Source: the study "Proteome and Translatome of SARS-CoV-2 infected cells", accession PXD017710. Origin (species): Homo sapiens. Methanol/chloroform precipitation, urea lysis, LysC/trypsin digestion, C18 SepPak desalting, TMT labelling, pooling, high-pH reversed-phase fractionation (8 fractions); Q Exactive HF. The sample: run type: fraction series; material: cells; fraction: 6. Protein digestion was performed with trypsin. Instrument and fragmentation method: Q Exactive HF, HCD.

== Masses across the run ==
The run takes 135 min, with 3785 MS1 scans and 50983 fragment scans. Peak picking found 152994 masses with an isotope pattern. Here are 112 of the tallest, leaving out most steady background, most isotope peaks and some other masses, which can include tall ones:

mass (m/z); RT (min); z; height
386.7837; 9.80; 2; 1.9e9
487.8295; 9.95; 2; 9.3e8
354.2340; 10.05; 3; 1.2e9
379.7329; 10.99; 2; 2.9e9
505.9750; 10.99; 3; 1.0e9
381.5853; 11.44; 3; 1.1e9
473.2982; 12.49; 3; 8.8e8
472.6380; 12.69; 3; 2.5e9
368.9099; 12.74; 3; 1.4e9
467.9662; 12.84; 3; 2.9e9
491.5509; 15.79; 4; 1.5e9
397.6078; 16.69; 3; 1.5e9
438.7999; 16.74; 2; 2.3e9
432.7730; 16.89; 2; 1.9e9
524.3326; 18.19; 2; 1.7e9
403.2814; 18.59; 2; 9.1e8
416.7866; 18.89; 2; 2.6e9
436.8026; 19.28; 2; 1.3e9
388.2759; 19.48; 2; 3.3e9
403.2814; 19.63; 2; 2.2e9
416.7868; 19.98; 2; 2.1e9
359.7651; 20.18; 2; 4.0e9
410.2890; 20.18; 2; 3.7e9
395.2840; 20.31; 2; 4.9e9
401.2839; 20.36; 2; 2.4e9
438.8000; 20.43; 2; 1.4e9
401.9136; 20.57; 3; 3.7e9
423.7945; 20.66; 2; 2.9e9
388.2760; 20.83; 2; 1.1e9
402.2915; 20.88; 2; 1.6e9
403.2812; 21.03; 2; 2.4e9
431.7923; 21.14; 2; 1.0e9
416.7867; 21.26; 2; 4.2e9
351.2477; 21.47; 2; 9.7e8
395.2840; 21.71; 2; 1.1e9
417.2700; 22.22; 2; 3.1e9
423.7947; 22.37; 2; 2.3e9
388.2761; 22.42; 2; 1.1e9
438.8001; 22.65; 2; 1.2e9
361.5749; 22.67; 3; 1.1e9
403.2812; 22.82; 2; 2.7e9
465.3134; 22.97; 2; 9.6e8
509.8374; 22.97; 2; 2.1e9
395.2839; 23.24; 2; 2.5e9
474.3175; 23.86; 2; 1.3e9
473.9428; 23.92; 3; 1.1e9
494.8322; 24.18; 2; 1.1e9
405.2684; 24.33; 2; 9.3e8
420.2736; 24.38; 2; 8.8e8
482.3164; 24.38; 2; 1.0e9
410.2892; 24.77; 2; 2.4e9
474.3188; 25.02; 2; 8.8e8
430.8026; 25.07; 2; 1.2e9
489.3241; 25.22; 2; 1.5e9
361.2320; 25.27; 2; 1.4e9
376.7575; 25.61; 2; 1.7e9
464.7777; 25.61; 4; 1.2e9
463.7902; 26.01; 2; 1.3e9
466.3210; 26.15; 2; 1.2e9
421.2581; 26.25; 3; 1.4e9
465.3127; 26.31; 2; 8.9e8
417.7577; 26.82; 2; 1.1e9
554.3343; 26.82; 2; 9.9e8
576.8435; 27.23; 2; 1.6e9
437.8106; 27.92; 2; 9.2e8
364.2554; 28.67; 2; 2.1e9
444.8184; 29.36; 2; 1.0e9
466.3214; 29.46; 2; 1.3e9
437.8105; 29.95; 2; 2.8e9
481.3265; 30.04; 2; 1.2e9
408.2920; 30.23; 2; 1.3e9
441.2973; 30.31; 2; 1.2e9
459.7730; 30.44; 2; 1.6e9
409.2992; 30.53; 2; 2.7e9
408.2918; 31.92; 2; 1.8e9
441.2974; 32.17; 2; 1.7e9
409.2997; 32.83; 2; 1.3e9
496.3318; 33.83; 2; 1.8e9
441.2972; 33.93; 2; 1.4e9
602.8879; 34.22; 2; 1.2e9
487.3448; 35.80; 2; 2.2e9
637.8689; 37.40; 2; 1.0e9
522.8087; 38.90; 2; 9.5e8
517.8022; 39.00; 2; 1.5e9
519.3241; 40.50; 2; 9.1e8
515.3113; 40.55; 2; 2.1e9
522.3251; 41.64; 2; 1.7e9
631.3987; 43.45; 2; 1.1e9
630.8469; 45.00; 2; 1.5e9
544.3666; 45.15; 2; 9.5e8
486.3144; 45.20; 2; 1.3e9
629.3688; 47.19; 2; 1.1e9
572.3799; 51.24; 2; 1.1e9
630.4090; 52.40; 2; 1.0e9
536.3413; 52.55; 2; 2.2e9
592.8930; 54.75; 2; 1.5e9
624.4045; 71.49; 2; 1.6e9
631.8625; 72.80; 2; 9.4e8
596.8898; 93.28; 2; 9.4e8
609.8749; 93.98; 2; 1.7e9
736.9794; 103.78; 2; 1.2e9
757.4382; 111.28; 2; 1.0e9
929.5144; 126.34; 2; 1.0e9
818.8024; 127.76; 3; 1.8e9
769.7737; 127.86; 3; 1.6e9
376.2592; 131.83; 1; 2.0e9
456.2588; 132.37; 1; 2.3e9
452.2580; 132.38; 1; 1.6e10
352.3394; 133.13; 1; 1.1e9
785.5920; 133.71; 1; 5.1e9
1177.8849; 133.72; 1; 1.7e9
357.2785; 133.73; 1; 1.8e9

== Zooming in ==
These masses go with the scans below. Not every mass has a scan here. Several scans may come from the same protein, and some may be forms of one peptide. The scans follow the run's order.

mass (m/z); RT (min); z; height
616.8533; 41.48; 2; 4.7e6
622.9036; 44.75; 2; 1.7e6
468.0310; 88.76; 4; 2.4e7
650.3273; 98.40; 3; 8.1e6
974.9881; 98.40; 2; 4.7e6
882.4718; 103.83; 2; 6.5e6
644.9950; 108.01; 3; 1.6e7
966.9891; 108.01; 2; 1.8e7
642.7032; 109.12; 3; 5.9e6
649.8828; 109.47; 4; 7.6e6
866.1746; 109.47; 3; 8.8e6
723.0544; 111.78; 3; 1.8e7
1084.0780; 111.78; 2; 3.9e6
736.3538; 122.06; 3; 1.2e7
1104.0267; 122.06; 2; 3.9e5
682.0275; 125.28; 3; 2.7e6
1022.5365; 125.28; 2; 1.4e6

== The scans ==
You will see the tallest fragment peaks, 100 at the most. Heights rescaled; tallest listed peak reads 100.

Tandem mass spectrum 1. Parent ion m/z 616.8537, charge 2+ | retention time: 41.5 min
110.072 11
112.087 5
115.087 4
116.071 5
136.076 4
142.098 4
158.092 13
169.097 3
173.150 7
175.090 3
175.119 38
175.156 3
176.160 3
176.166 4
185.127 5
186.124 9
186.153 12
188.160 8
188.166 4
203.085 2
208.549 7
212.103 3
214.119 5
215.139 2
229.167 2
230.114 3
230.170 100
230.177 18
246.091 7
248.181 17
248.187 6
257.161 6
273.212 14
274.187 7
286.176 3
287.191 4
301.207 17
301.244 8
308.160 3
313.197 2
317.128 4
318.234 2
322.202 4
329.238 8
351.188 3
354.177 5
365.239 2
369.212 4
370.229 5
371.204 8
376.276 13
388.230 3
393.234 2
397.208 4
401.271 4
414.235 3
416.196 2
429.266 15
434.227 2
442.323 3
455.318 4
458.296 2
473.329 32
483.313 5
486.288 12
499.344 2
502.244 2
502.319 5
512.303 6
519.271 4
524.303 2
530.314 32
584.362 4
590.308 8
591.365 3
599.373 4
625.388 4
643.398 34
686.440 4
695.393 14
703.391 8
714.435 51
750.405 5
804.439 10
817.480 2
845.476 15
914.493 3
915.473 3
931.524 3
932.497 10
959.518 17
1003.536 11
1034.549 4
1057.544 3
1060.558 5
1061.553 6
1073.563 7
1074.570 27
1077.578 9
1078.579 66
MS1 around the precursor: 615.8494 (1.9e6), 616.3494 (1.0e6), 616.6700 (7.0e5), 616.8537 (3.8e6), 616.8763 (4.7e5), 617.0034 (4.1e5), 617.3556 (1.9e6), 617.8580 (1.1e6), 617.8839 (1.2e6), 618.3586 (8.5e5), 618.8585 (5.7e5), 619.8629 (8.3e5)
Top candidate: [TMT6plex]-AQTLAMNVR, probability 99%
Protein: MHC class I polypeptide-related sequence A (MICA, Q29983)
What each peak is: 112.087 [R-NH3 immonium], 158.092 [y1-NH3], 175.119 [y1], 230.170 [cleaved tag], 257.161 [y2-NH3], 273.212 [a1], 274.187 [y2], 286.176 [TLA internal], 301.207 [b1], 317.128 [AMN internal], 371.204 [y3-NH3], 388.230 [y3], 401.271 [a2], 414.235 [QTLA internal], 416.196 [AMNV internal], 429.266 [b2], 502.244 [y4-NH3], 502.319 [a3], 512.303 [b3-H2O], 519.271 [y4], 530.314 [b3], 590.308 [y5], 625.388 [b4-H2O], 643.398 [b4], 686.440 [a5], 703.391 [y6], 714.435 [b5], 804.439 [y7], 817.480 [a6], 845.476 [b6], 914.493 [y8-H2O], 915.473 [y8-NH3], 931.524 [a7], 932.497 [y8], 959.518 [b7]

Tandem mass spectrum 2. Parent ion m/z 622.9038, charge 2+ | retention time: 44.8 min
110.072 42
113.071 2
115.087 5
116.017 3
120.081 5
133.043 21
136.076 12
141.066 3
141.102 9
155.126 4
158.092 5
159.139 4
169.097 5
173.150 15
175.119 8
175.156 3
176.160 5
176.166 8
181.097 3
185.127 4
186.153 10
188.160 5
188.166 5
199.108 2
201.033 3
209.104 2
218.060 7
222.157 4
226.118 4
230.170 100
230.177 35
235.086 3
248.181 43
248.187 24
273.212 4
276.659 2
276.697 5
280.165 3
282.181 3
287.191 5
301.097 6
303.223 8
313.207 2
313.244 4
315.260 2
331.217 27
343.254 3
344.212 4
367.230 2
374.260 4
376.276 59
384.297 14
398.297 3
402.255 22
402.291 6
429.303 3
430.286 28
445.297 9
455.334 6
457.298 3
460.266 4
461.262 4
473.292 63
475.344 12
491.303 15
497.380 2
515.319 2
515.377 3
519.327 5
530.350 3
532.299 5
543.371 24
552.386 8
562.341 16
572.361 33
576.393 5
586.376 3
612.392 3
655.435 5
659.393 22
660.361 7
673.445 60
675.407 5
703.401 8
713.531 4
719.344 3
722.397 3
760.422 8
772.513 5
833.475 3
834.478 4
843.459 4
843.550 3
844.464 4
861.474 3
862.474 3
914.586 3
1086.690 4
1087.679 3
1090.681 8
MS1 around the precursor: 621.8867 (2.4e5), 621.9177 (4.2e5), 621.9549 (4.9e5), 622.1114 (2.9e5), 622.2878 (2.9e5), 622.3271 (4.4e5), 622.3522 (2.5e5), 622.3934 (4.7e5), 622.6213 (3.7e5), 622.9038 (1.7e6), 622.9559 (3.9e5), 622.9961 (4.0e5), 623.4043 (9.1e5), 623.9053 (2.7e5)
Top candidate: [TMT6plex]-TAAVPTVK[TMT6plex], probability 99%
Protein: Microtubule-actin cross-linking factor 1, isoforms 6/7 (MACF1, O94854)
What each peak is: 230.170 [cleaved tag], 303.223 [a1], 331.217 [b1], 374.260 [a2], 376.276 [y1], 402.255 [b2], 445.297 [a3], 473.292 [b3], 475.344 [y2], 572.361 [b4], 576.393 [y3], 655.435 [y4-H2O], 673.445 [y4], 772.513 [y5], 843.550 [y6], 914.586 [y7]

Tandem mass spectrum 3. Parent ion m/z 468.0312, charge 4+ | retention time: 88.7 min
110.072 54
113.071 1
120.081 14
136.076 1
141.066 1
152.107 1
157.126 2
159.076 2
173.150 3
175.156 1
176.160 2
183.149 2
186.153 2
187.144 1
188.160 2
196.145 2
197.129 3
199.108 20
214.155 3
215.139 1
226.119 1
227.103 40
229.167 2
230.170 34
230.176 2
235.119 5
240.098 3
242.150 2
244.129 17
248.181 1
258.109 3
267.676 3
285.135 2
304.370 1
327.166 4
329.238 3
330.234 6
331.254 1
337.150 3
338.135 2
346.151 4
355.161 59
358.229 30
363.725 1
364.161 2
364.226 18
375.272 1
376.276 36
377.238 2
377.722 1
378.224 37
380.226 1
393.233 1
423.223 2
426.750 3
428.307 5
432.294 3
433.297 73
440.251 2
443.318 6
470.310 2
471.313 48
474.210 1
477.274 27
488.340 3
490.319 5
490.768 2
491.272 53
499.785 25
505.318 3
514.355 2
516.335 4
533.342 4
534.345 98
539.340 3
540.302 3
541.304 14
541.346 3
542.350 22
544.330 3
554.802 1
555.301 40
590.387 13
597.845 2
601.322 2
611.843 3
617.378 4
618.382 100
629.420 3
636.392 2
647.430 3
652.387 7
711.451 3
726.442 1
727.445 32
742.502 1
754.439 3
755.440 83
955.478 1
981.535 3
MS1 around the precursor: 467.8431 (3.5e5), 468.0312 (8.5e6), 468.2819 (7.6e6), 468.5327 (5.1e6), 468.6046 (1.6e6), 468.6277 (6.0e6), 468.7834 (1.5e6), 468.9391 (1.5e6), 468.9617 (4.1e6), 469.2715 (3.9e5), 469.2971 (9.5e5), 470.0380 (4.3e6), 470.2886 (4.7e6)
Top candidate: [TMT6plex]-QLFHPEQLITGK[TMT6plex], probability 75% or [TMT6plex]-QIFHPEQLITGK[TMT6plex], probability 20%
Leucine and isoleucine cannot be told apart here.
Protein: Tubulin alpha-1B chain (TUBA1B, P68363) (or a close relative)
What each peak is for the leading candidate: 110.072 [H immonium], 120.081 [F immonium], 141.066 [TG-H2O internal], 159.076 [TG internal], 187.144 [IT-CO internal], 197.129 [IT-H2O internal], 199.108 [PE-CO internal], 214.155 [QL-CO internal], 215.139 [IT internal], 227.103 [PE internal], 230.170 [cleaved tag], 235.119 [HP internal], 240.098 [EQ-H2O internal], 242.150 [QL internal], 258.109 [EQ internal], 267.676 [y3++], 285.135 [FH internal], 330.234 [a1], 337.150 [PEQ-H2O internal], 346.151 [HPE-H2O internal], 355.161 [PEQ internal], 358.229 [b1], 364.161 [HPE internal], 376.276 [y1], 378.224 [b4++], 426.750 [b5++], 433.297 [y2], 443.318 [a2], 471.313 [b2], 491.272 [b6++], 516.335 [y3-H2O], 534.345 [y3], 555.301 [b7++], 590.387 [a3], 611.843 [b8++], 618.382 [b3], 629.420 [y4-H2O], 647.430 [y4], 727.445 [a4], 742.502 [y5-H2O], 755.440 [b4], 981.535 [b6]

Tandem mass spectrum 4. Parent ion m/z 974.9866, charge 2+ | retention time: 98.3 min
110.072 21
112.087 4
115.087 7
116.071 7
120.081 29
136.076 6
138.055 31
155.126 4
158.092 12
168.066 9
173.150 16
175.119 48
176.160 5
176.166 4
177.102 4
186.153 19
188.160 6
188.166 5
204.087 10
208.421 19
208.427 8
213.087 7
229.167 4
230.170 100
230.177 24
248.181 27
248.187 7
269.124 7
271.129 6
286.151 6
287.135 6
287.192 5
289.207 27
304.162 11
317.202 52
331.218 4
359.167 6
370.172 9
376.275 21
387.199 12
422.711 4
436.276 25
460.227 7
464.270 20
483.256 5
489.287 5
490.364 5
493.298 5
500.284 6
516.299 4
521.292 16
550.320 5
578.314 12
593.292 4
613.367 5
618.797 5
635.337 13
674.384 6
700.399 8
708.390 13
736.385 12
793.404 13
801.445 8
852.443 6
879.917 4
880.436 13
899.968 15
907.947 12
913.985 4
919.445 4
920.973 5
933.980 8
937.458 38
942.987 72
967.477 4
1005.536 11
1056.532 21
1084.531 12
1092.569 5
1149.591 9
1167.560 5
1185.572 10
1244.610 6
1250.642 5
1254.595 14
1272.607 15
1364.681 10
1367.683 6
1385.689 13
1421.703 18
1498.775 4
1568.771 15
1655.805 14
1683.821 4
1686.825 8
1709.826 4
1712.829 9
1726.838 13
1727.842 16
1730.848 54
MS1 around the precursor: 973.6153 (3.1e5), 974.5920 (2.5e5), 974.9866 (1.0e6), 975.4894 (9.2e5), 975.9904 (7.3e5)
Top candidate: [TMT6plex]-SFGGGTGSGFTSLLM[Oxidation]ER, probability 99%
Protein: Tubulin alpha-1B chain (TUBA1B, P68363) (or a close relative)
What each peak is: 112.087 [R-NH3 immonium], 120.081 [F immonium], 158.092 [y1-NH3], 175.119 [y1], 230.170 [cleaved tag], 286.151 [y2-H2O], 287.135 [y2-NH3], 289.207 [a1], 304.162 [y2], 317.202 [b1], 387.199 [y3-CH4SO], 436.276 [a2], 464.270 [b2], 493.298 [a3], 500.284 [y4-CH4SO], 521.292 [b3], 550.320 [a4], 578.314 [b4], 613.367 [y5-CH4SO], 635.337 [b5], 700.399 [y6-CH4SO], 708.390 [a6], 736.385 [b6], 793.404 [b7], 801.445 [y7-CH4SO], 852.443 [a8], 880.436 [b8], 919.445 [b9-H2O], 937.458 [b9], 942.987 [p-CH4SO++], 1005.536 [y9-CH4SO], 1056.532 [a10], 1084.531 [b10], 1092.569 [y10-CH4SO], 1149.591 [y11-CH4SO], 1167.560 [b11-H2O], 1185.572 [b11], 1244.610 [a12], 1250.642 [y12-CH4SO], 1254.595 [b12-H2O], 1272.607 [b12], 1364.681 [y14-CH4SO], 1367.683 [b13-H2O], 1385.689 [b13], 1421.703 [y15-CH4SO], 1498.775 [b14], 1568.771 [y16-CH4SO]

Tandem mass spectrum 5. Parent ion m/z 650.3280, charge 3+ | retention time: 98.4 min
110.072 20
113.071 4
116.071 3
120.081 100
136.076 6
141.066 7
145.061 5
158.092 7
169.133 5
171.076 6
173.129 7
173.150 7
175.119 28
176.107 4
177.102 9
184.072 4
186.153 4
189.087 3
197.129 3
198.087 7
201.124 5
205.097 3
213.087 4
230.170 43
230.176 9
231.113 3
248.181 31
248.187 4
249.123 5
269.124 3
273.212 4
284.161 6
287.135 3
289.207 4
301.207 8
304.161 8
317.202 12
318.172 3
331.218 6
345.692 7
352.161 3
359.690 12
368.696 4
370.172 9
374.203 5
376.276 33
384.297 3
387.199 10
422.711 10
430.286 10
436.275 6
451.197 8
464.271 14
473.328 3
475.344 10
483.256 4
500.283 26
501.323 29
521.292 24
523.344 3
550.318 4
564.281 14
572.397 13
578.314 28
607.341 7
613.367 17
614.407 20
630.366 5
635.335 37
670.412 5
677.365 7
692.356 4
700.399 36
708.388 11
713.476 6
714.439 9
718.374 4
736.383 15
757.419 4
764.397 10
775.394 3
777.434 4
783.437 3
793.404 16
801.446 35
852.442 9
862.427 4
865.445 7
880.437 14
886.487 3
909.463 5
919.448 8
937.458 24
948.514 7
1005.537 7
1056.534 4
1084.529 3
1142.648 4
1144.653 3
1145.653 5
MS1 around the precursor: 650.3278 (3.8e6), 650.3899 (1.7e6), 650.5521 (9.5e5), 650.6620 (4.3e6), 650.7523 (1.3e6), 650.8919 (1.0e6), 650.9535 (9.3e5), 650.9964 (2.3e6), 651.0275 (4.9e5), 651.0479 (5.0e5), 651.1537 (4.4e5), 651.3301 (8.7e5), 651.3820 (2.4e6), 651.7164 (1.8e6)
Same neutral mass as scan 4, at another charge and at about the same time. Recurring here: scan 4's b5, b6, b7, b8, b9, b10, y1 and y2.
Top candidate: [TMT6plex]-SFGGGTGSGFTSLLM[Oxidation]ER, probability 99%
Protein: Tubulin alpha-1B chain (TUBA1B, P68363) (or a close relative)
What each peak is: 120.081 [F immonium], 158.092 [y1-NH3], 175.119 [y1], 230.170 [cleaved tag], 287.135 [y2-NH3], 289.207 [a1], 304.161 [y2], 317.202 [b1], 387.199 [y3-CH4SO], 436.275 [a2], 451.197 [y3], 464.271 [b2], 500.283 [y4-CH4SO], 521.292 [b3], 550.318 [a4], 564.281 [y4], 578.314 [b4], 607.341 [a5], 613.367 [y5-CH4SO], 635.335 [b5], 677.365 [y5], 700.399 [y6-CH4SO], 708.388 [a6], 718.374 [b6-H2O], 736.383 [b6], 764.397 [y6], 775.394 [b7-H2O], 793.404 [b7], 801.446 [y7-CH4SO], 852.442 [a8], 862.427 [b8-H2O], 865.445 [y7], 880.437 [b8], 909.463 [a9], 919.448 [b9-H2O], 937.458 [b9], 948.514 [y8-CH4SO], 1005.537 [y9-CH4SO], 1056.534 [a10], 1084.529 [b10]
Probable co-eluting peptide: [TMT6plex]-ALSEFFK[TMT6plex], 2+, precursor 650.39. Ions: 376.276 [y1], 501.323 [b3], 523.344 [y2], 630.366 [b4], 670.412 [y3], 777.434 [b5], 886.487 [y5]

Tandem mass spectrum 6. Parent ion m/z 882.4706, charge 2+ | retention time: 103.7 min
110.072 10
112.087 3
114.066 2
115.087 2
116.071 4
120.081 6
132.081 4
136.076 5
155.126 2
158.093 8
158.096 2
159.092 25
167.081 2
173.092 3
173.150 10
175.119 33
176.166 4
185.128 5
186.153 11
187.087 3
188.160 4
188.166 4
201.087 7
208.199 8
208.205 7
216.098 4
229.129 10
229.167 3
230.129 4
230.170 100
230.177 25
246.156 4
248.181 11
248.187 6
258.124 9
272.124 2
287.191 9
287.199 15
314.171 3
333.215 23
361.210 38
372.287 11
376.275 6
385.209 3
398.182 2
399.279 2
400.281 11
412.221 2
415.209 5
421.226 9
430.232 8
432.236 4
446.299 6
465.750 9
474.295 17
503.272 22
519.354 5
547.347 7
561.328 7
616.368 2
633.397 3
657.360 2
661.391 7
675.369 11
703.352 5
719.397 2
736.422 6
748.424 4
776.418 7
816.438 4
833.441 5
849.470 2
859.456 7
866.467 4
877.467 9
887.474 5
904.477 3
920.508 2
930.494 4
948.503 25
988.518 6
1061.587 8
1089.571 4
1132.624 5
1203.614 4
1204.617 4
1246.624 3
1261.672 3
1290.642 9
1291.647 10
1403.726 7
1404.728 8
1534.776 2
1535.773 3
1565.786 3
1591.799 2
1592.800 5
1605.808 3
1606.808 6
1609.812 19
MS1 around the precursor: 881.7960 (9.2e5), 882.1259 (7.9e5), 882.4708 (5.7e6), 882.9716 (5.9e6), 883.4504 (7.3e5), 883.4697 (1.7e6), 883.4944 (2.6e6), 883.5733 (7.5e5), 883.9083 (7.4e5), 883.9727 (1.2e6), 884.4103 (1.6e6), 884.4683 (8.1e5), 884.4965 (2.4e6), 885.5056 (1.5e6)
Top candidate: [TMT6plex]-MLSNTTAIAEAWAR, probability 99%
Protein: Tubulin alpha-1B chain (TUBA1B, P68363) (or a close relative)
What each peak is: 112.087 [R-NH3 immonium], 158.093 [y1-NH3], 159.092 [W immonium], 173.092 [TA internal], 175.119 [y1], 185.128 [AI internal], 201.087 [AE internal], 216.098 [NT internal], 229.129 [y2-NH3], 230.129 [AW-CO internal], 230.170 [cleaved tag], 246.156 [y2], 258.124 [AW internal], 272.124 [AEA internal], 314.171 [IAE internal], 333.215 [a1], 361.210 [b1], 385.209 [AIAE internal], 415.209 [y3-NH3], 432.236 [y3], 446.299 [a2], 474.295 [b2], 503.272 [y4], 561.328 [b3], 657.360 [b4-H2O], 675.369 [b4], 703.352 [y6], 748.424 [a5], 776.418 [b5], 816.438 [y7], 849.470 [a6], 859.456 [b6-H2O], 877.467 [b6], 887.474 [y8], 920.508 [a7], 930.494 [b7-H2O], 948.503 [b7], 988.518 [y9], 1061.587 [b8], 1089.571 [y10], 1132.624 [b9], 1203.614 [y11], 1204.617 [y11 13C], 1261.672 [b10], 1290.642 [y12], 1291.647 [y12 13C], 1403.726 [y13], 1404.728 [y13 13C]

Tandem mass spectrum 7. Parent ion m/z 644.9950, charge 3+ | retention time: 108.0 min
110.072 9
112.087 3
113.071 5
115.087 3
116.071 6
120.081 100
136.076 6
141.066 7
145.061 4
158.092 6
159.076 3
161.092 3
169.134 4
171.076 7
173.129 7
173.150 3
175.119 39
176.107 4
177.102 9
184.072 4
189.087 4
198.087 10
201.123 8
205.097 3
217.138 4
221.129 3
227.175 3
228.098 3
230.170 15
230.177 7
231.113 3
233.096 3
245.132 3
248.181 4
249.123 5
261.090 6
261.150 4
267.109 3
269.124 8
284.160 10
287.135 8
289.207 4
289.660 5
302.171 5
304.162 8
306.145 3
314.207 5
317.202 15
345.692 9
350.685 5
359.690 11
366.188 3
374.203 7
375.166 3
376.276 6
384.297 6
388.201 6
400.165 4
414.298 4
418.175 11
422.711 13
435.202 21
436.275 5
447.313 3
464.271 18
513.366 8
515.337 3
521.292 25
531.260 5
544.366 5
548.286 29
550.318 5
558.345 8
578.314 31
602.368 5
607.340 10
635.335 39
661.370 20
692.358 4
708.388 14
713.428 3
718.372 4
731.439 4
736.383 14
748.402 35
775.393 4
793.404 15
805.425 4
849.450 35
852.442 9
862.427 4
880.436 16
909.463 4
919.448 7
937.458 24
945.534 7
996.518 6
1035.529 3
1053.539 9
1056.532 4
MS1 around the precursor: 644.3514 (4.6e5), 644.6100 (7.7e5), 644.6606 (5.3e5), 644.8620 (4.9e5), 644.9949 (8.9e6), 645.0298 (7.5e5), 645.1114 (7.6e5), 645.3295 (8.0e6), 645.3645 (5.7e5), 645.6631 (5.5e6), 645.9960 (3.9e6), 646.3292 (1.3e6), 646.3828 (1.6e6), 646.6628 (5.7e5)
Compared with scan 4, this peptide measures about 16.00 Da lighter. Shared peaks include scan 4's b4, b5, b6, b7, b8, b9, y1 and y2.
Top candidate: [TMT6plex]-SFGGGTGSGFTSLLMER, probability 99%
Protein: Tubulin alpha-1B chain (TUBA1B, P68363) (or a close relative)
What each peak is: 112.087 [R-NH3 immonium], 120.081 [F immonium], 141.066 [GT-H2O internal], 145.061 [GS internal], 158.092 [y1-NH3], 159.076 [GT internal], 161.092 [TS-CO internal], 171.076 [TS-H2O internal], 173.129 [SL-CO internal], 175.119 [y1], 177.102 [FG-CO internal], 189.087 [TS internal], 201.123 [SL internal], 205.097 [FG internal], 217.138 [LM-CO internal], 221.129 [FT-CO internal], 227.175 [LL internal], 230.170 [cleaved tag], 231.113 [FT-H2O internal], 233.096 [ME-CO internal], 245.132 [LM internal], 249.123 [FT internal], 261.090 [ME internal], 284.160 [TSL-H2O internal], 287.135 [y2-NH3], 289.207 [a1], 302.171 [TSL internal], 304.162 [y2], 306.145 [GFT internal], 314.207 [SLL internal], 317.202 [b1], 366.188 [y6-NH3++], 418.175 [y3-NH3], 435.202 [y3], 436.275 [a2], 464.271 [b2], 521.292 [b3], 531.260 [y4-NH3], 548.286 [y4], 550.318 [a4], 578.314 [b4], 607.340 [a5], 635.335 [b5], 661.370 [y5], 708.388 [a6], 718.372 [b6-H2O], 736.383 [b6], 748.402 [y6], 775.393 [b7-H2O], 793.404 [b7], 849.450 [y7], 852.442 [a8], 862.427 [b8-H2O], 880.436 [b8], 909.463 [a9], 919.448 [b9-H2O], 937.458 [b9], 996.518 [y8], 1035.529 [y9-H2O], 1053.539 [y9]

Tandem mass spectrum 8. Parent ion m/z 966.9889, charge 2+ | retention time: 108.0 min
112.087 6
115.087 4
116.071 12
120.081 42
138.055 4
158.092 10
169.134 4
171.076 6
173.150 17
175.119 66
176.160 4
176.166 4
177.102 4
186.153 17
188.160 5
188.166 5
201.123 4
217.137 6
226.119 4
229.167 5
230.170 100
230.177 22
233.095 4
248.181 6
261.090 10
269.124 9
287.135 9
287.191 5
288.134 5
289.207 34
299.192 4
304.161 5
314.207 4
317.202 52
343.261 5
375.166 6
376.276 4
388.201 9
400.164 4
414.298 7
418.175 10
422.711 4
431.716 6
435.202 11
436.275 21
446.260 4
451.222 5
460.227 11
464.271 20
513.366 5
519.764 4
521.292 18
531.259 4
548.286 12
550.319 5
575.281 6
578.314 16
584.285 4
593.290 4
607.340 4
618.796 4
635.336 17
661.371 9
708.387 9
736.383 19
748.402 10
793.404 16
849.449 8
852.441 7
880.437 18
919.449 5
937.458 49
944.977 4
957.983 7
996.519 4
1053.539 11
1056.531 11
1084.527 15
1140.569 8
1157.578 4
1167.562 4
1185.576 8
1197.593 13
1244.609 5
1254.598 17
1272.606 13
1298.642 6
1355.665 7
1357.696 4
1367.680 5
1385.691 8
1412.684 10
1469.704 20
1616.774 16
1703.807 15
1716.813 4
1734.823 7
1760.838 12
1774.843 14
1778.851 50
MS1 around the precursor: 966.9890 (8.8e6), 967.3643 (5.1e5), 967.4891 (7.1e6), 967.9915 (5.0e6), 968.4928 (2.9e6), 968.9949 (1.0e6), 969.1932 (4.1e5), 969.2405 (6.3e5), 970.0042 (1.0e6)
The same neutral mass as scan 7, at another charge and at about the same time. Shared peaks include that scan's y2, y3, y4, y5, y6, y7, y8 and y9.
Top candidate: [TMT6plex]-SFGGGTGSGFTSLLMER, probability 99%
Protein: Tubulin alpha-1B chain (TUBA1B, P68363) (or a close relative)
What each peak is: 112.087 [R-NH3 immonium], 120.081 [F immonium], 158.092 [y1-NH3], 175.119 [y1], 201.123 [SL internal], 230.170 [cleaved tag], 233.095 [ME-CO internal], 261.090 [ME internal], 287.135 [y2-NH3], 289.207 [a1], 304.161 [y2], 314.207 [SLL internal], 317.202 [b1], 418.175 [y3-NH3], 435.202 [y3], 436.275 [a2], 446.260 [b2-H2O], 464.271 [b2], 521.292 [b3], 531.259 [y4-NH3], 548.286 [y4], 550.319 [a4], 578.314 [b4], 607.340 [a5], 635.336 [b5], 661.371 [y5], 708.387 [a6], 736.383 [b6], 748.402 [y6], 793.404 [b7], 849.449 [y7], 852.441 [a8], 880.437 [b8], 919.449 [b9-H2O], 937.458 [b9], 957.983 [p-H2O++], 996.519 [y8], 1053.539 [y9], 1056.531 [a10], 1084.527 [b10], 1140.569 [y10], 1157.578 [a11], 1167.562 [b11-H2O], 1185.576 [b11], 1197.593 [y11], 1244.609 [a12], 1254.598 [b12-H2O], 1272.606 [b12], 1298.642 [y12], 1355.665 [y13], 1357.696 [a13], 1367.680 [b13-H2O], 1385.691 [b13], 1412.684 [y14], 1469.704 [y15], 1616.774 [y16]

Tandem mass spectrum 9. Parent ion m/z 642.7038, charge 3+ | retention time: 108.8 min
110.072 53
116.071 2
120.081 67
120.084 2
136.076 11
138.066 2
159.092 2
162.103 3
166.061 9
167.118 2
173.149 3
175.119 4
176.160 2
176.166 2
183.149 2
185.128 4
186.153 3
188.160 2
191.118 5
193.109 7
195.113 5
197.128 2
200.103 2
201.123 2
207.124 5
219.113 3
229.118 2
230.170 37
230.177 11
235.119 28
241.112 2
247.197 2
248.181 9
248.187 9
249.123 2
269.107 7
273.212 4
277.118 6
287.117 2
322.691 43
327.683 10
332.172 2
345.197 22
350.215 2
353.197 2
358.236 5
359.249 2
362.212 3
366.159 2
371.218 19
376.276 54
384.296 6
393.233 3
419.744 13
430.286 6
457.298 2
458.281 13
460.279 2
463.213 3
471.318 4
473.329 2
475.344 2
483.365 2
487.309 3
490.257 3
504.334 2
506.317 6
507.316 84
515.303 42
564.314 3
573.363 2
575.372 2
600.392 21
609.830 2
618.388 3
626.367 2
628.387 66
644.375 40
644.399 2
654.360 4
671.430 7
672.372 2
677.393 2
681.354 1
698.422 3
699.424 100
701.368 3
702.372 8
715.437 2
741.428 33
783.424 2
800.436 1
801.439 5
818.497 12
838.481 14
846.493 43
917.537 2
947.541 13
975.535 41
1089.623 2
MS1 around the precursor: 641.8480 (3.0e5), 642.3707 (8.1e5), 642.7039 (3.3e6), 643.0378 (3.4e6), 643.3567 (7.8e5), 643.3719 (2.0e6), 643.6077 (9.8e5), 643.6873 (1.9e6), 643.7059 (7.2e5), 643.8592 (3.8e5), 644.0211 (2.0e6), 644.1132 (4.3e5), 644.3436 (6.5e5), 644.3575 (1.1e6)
Top candidate: [TMT6plex]-DLGLAFEIPPHMK[TMT6plex], probability 99%
Protein: ATP-dependent RNA helicase DDX1 (DDX1, Q92499)
What each peak is: 110.072 [H immonium], 120.081 [F immonium], 167.118 [PP-CO internal], 185.128 [LA internal], 191.118 [AF-CO internal], 195.113 [PP internal], 207.124 [PH-CO internal], 219.113 [AF internal], 230.170 [cleaved tag], 235.119 [PH internal], 241.112 [HM-CO internal], 249.123 [FE-CO internal], 269.107 [HM internal], 277.118 [FE internal], 322.691 [y3++], 332.172 [PPH internal], 345.197 [b1], 359.249 [y1-NH3], 366.159 [PHM internal], 371.218 [y4++], 376.276 [y1], 419.744 [y5++], 430.286 [a2], 458.281 [b2], 463.213 [PPHM internal], 487.309 [a3], 507.316 [y2], 515.303 [b3], 600.392 [a4], 626.367 [y3-H2O], 628.387 [b4], 644.375 [y3], 671.430 [a5], 699.424 [b5], 741.428 [y4], 818.497 [a6], 838.481 [y5], 846.493 [b6], 947.541 [a7], 975.535 [b7]

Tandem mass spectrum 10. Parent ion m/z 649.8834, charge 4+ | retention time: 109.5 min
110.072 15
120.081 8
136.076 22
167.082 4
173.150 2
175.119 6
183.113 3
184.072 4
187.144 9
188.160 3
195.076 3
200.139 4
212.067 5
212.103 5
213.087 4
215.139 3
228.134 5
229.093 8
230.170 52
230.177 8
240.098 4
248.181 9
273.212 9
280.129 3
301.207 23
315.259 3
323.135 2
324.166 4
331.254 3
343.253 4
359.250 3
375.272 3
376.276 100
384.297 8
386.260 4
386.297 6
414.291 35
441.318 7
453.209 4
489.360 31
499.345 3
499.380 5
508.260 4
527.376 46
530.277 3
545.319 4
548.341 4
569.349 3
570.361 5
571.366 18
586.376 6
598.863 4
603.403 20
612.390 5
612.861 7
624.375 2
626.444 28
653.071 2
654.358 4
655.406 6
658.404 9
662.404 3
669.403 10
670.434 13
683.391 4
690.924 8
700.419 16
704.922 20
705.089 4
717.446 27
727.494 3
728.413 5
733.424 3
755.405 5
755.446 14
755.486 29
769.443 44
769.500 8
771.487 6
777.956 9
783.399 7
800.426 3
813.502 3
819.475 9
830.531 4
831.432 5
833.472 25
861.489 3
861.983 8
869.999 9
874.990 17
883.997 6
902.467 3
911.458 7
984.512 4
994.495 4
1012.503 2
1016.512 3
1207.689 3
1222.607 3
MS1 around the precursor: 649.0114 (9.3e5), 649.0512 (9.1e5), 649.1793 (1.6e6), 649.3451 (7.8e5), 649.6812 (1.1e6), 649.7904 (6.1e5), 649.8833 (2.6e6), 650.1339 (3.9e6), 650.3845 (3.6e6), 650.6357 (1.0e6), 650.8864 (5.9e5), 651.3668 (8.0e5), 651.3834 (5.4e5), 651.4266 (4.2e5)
Top candidate: [TMT6plex]-ALIVEPSRELAEQTLNNIK[TMT6plex], probability 99%
Protein: ATP-dependent RNA helicase DDX1 (DDX1, Q92499)
What each peak is: 187.144 [TL-CO internal], 200.139 [LN-CO internal], 215.139 [TL internal], 228.134 [LN internal], 229.093 [NN internal], 230.170 [cleaved tag], 273.212 [a1], 301.207 [b1], 359.250 [y1-NH3], 376.276 [y1], 386.297 [a2], 414.291 [b2], 489.360 [y2], 499.380 [a3], 527.376 [b3], 548.341 [b8++], 586.376 [y3-NH3], 603.403 [y3], 612.861 [b9++], 626.444 [b4], 654.358 [PSRELA internal], 669.403 [b10++], 700.419 [y4-NH3], 704.922 [b11++], 717.446 [y4], 727.494 [a5], 728.413 [y17+++], 755.486 [b5], 769.443 [b12++], 813.502 [y5-NH3], 830.531 [y5], 833.472 [b13++], 874.990 [b14-H2O++], 883.997 [b14++], 1207.689 [b9-NH3]

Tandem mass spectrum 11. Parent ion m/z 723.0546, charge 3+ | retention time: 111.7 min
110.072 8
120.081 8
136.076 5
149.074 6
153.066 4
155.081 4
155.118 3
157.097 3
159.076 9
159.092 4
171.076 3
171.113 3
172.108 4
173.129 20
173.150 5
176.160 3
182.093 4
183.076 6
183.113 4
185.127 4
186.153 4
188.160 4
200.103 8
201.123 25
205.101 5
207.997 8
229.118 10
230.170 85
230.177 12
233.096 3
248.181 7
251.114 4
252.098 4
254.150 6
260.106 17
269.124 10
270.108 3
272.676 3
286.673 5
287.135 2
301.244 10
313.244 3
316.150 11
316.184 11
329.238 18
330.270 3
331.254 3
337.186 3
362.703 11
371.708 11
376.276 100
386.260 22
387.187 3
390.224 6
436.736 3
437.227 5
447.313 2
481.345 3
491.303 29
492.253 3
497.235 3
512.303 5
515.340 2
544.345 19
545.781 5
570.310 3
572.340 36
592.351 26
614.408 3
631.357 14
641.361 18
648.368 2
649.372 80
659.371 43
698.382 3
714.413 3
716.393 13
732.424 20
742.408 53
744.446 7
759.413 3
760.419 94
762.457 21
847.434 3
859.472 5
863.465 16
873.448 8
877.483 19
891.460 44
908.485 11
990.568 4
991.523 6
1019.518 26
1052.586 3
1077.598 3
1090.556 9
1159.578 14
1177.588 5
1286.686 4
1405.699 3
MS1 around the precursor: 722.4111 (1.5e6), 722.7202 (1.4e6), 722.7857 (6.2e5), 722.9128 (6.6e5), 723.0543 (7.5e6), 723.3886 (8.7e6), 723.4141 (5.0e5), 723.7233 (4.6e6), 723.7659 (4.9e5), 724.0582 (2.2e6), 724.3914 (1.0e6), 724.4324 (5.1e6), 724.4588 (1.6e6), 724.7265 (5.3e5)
Top candidate: [TMT6plex]-VGWSTMQASLDLGTDK[TMT6plex], probability 99%
Protein: ATP-dependent RNA helicase DDX1 (DDX1, Q92499)
What each peak is: 159.076 [AS internal], 159.092 [W immonium], 171.113 [LG internal], 172.108 [QA-CO internal], 173.129 [SL-CO internal], 183.113 [SL-H2O internal], 200.103 [QA internal], 201.123 [SL internal], 205.101 [TM-CO internal], 229.118 [LD internal], 230.170 [cleaved tag], 233.096 [TM internal], 260.106 [MQ internal], 269.124 [QAS-H2O internal], 287.135 [QAS internal], 301.244 [a1], 316.150 [SLD internal], 316.184 [y4-H2O++], 329.238 [b1], 376.276 [y1], 386.260 [b2], 387.187 [ASLD internal], 491.303 [y2], 544.345 [a3], 572.340 [b3], 592.351 [y3], 631.357 [y4-H2O], 641.361 [b4-H2O], 649.372 [y4], 659.371 [b4], 732.424 [a5], 742.408 [b5-H2O], 744.446 [y5-H2O], 760.419 [b5], 762.457 [y5], 859.472 [y6-H2O], 863.465 [a6], 873.448 [b6-H2O], 877.483 [y6], 891.460 [b6], 990.568 [y7], 991.523 [a7], 1019.518 [b7], 1077.598 [y8], 1090.556 [b8], 1159.578 [b9-H2O], 1177.588 [b9], 1405.699 [b11]

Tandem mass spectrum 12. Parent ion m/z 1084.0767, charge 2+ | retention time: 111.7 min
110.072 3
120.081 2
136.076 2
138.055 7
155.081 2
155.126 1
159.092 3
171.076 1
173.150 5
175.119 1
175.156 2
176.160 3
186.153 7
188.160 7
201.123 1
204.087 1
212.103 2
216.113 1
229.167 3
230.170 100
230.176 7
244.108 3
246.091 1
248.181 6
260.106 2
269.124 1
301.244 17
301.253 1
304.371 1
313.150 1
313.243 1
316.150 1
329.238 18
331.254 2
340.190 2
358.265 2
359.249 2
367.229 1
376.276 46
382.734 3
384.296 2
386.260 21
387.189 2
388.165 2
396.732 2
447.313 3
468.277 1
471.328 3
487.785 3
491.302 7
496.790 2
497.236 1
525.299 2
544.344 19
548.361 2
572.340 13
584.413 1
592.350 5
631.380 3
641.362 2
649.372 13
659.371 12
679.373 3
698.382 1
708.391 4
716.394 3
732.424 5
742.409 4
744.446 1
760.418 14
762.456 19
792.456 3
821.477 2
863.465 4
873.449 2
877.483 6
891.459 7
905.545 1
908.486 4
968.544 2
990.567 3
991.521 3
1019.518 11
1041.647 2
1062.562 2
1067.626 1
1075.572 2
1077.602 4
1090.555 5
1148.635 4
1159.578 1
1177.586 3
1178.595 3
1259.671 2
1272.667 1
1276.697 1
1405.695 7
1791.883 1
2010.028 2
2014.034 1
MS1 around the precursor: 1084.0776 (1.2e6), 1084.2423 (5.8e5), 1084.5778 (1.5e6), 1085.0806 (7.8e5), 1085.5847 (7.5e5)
The same neutral mass as scan 11, at another charge and at about the same time. Recurring here: that scan's y1, y2, y3, y4, y5, y6, y7 and y8.
Top candidate: [TMT6plex]-VGWSTMQASLDLGTDK[TMT6plex], probability 99%
Protein: ATP-dependent RNA helicase DDX1 (DDX1, Q92499)
What each peak is: 159.092 [W immonium], 201.123 [SL internal], 216.113 [GW-CO internal], 230.170 [cleaved tag], 244.108 [GW internal], 260.106 [MQ internal], 301.244 [a1], 316.150 [SLD internal], 329.238 [b1], 358.265 [a2], 359.249 [y1-NH3], 376.276 [y1], 386.260 [b2], 387.189 [ASLD internal], 491.302 [y2], 544.344 [a3], 572.340 [b3], 592.350 [y3], 631.380 [a4], 641.362 [b4-H2O], 649.372 [y4], 659.371 [b4], 732.424 [a5], 742.409 [b5-H2O], 744.446 [y5-H2O], 760.418 [b5], 762.456 [y5], 863.465 [a6], 873.449 [b6-H2O], 877.483 [y6], 891.459 [b6], 990.567 [y7], 991.521 [a7], 1019.518 [b7], 1062.562 [a8], 1075.572 [p-NH3++], 1077.602 [y8], 1090.555 [b8], 1148.635 [y9], 1159.578 [b9-H2O], 1177.586 [b9], 1178.595 [b9 13C], 1259.671 [y10-NH3], 1272.667 [b10-H2O], 1276.697 [y10], 1405.695 [b11], 1791.883 [b15]

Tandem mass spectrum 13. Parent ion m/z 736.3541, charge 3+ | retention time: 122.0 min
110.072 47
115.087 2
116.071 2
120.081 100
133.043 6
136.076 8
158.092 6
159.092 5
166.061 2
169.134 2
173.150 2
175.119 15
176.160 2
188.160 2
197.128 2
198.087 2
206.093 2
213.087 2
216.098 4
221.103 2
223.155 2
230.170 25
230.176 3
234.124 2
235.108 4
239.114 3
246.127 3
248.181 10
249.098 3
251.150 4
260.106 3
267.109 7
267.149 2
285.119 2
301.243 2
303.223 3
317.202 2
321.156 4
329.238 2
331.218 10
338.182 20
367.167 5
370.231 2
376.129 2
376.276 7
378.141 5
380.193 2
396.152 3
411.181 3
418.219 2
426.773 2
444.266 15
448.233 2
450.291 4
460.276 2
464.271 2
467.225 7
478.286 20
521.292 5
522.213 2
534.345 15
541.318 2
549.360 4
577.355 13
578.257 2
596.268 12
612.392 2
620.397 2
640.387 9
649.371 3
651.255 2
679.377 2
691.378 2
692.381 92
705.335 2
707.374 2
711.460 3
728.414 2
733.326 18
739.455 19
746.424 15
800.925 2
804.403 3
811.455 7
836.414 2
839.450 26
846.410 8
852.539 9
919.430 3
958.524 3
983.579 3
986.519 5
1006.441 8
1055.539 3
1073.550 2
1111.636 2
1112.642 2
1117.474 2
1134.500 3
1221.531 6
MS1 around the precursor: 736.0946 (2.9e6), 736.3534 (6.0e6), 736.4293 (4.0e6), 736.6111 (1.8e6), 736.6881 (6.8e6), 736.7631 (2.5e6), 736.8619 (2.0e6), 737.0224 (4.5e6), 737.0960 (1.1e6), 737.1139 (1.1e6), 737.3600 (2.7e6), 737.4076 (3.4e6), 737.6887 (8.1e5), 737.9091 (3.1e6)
Top candidate: [TMT6plex]-TFVDFFSQC[Carbamidomethyl]LHEEYR, probability 99%
Protein: Very-long-chain 3-oxoacyl-CoA reductase (HSD17B12, Q53GQ0)
What each peak is: 110.072 [H immonium], 120.081 [F immonium], 133.043 [C(cam) immonium], 136.076 [Y immonium], 158.092 [y1-NH3], 175.119 [y1], 198.087 [SQ-H2O internal], 216.098 [SQ internal], 223.155 [LH-CO internal], 230.170 [cleaved tag], 235.108 [FS internal], 239.114 [HE-CO internal], 249.098 [HE-H2O internal], 251.150 [LH internal], 267.109 [HE internal], 303.223 [a1], 321.156 [y2-NH3], 331.218 [b1], 338.182 [y2], 367.167 [y5++], 376.129 [SQC[Carbamidomethyl] internal], 378.141 [HEE-H2O internal], 380.193 [LHE internal], 396.152 [HEE internal], 411.181 [C[Carbamidomethyl]LH internal], 450.291 [a2], 460.276 [b2-H2O], 467.225 [y3], 478.286 [b2], 549.360 [a3], 577.355 [b3], 578.257 [y4-H2O], 596.268 [y4], 692.381 [b4], 733.326 [y5], 811.455 [a5], 839.450 [b5], 846.410 [y6], 958.524 [a6], 986.519 [b6], 1006.441 [y7], 1055.539 [b7-H2O], 1073.550 [b7], 1117.474 [y8-NH3], 1134.500 [y8], 1221.531 [y9]

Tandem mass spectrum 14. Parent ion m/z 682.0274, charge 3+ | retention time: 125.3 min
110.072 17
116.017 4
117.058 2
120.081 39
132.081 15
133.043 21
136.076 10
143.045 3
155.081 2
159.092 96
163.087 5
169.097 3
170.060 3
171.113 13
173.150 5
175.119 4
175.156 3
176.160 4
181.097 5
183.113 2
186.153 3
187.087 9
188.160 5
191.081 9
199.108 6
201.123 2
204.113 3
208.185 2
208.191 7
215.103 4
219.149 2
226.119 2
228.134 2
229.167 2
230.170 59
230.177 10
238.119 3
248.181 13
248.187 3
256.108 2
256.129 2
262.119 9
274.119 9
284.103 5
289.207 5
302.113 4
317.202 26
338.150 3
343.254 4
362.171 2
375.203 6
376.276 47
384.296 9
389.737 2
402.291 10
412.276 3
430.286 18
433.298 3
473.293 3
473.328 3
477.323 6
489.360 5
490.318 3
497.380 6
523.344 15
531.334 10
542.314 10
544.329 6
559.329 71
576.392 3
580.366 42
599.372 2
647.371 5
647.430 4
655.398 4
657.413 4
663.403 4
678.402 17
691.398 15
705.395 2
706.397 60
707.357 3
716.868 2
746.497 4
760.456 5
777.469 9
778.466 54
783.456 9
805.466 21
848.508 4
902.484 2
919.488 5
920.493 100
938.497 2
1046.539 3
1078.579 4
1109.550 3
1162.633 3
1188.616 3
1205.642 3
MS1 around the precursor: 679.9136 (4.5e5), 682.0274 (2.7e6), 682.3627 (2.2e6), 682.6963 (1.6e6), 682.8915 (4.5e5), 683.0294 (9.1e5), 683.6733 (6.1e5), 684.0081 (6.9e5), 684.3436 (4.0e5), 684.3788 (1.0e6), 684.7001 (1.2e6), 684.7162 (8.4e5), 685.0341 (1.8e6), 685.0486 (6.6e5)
Top candidate: [TMT6plex]-SIQ[Deamidated]FVDWC[Carbamidomethyl]PTGFK[TMT6plex], probability 99%
Protein: Tubulin alpha-1B chain (TUBA1B, P68363) (or a close relative)
What each peak is: 120.081 [F immonium], 133.043 [C(cam) immonium], 159.092 [W immonium], 171.113 [PT-CO internal], 181.097 [PT-H2O internal], 199.108 [PT internal], 215.103 [VD internal], 230.170 [cleaved tag], 238.119 [PTG-H2O internal], 256.129 [PTG internal], 274.119 [DW-CO internal], 289.207 [a1], 302.113 [DW internal], 317.202 [b1], 362.171 [FVD internal], 376.276 [y1], 389.737 [y5++], 402.291 [a2], 412.276 [b2-H2O], 430.286 [b2], 523.344 [y2], 531.334 [a3], 559.329 [b3], 580.366 [y3], 663.403 [y4-H2O], 678.402 [a4], 706.397 [b4], 760.456 [y5-H2O], 777.469 [a5], 778.466 [y5], 805.466 [b5], 902.484 [b6-H2O], 920.493 [b6], 938.497 [y6]

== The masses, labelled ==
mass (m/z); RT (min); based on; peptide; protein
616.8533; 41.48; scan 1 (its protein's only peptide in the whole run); [TMT6plex]-AQTLAMNVR; MICA (rests on one peptide)
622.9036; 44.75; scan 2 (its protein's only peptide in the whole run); [TMT6plex]-TAAVPTVK[TMT6plex]; MACF1 (rests on one peptide)
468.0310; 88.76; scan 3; [TMT6plex]-QLFHPEQLITGK[TMT6plex] (I or L uncertain); TUBA1B (or a close relative)
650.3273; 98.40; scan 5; [TMT6plex]-SFGGGTGSGFTSLLM[Oxidation]ER; TUBA1B (or a close relative)
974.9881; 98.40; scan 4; [TMT6plex]-SFGGGTGSGFTSLLM[Oxidation]ER; TUBA1B (or a close relative)
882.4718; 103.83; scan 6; [TMT6plex]-MLSNTTAIAEAWAR; TUBA1B (or a close relative)
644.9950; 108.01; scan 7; [TMT6plex]-SFGGGTGSGFTSLLMER; TUBA1B (or a close relative)
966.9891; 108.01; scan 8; [TMT6plex]-SFGGGTGSGFTSLLMER; TUBA1B (or a close relative)
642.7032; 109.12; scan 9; [TMT6plex]-DLGLAFEIPPHMK[TMT6plex]; DDX1
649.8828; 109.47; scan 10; [TMT6plex]-ALIVEPSRELAEQTLNNIK[TMT6plex]; DDX1
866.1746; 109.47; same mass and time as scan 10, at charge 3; [TMT6plex]-ALIVEPSRELAEQTLNNIK[TMT6plex]; DDX1
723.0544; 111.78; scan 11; [TMT6plex]-VGWSTMQASLDLGTDK[TMT6plex]; DDX1
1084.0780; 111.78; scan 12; [TMT6plex]-VGWSTMQASLDLGTDK[TMT6plex]; DDX1
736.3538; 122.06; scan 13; [TMT6plex]-TFVDFFSQC[Carbamidomethyl]LHEEYR; HSD17B12
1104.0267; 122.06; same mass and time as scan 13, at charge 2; [TMT6plex]-TFVDFFSQC[Carbamidomethyl]LHEEYR; HSD17B12
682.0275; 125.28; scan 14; [TMT6plex]-SIQ[Deamidated]FVDWC[Carbamidomethyl]PTGFK[TMT6plex]; TUBA1B (or a close relative)
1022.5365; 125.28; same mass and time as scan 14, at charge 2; [TMT6plex]-SIQ[Deamidated]FVDWC[Carbamidomethyl]PTGFK[TMT6plex]; TUBA1B (or a close relative)

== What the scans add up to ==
- Scans 3, 4, 5, 6, 7, 8 and 14: 4 peptides of Tubulin alpha-1B chain (TUBA1B, P68363). These scans cover residues 85-96, 140-156, 340-352 and 377-390 of its 451 residues. Each could also come from a close relative.
- Scans 9, 10, 11 and 12: 3 peptides of ATP-dependent RNA helicase DDX1 (DDX1, Q92499). These scans cover residues 147-162, 211-223 and 289-307 of its 740 residues.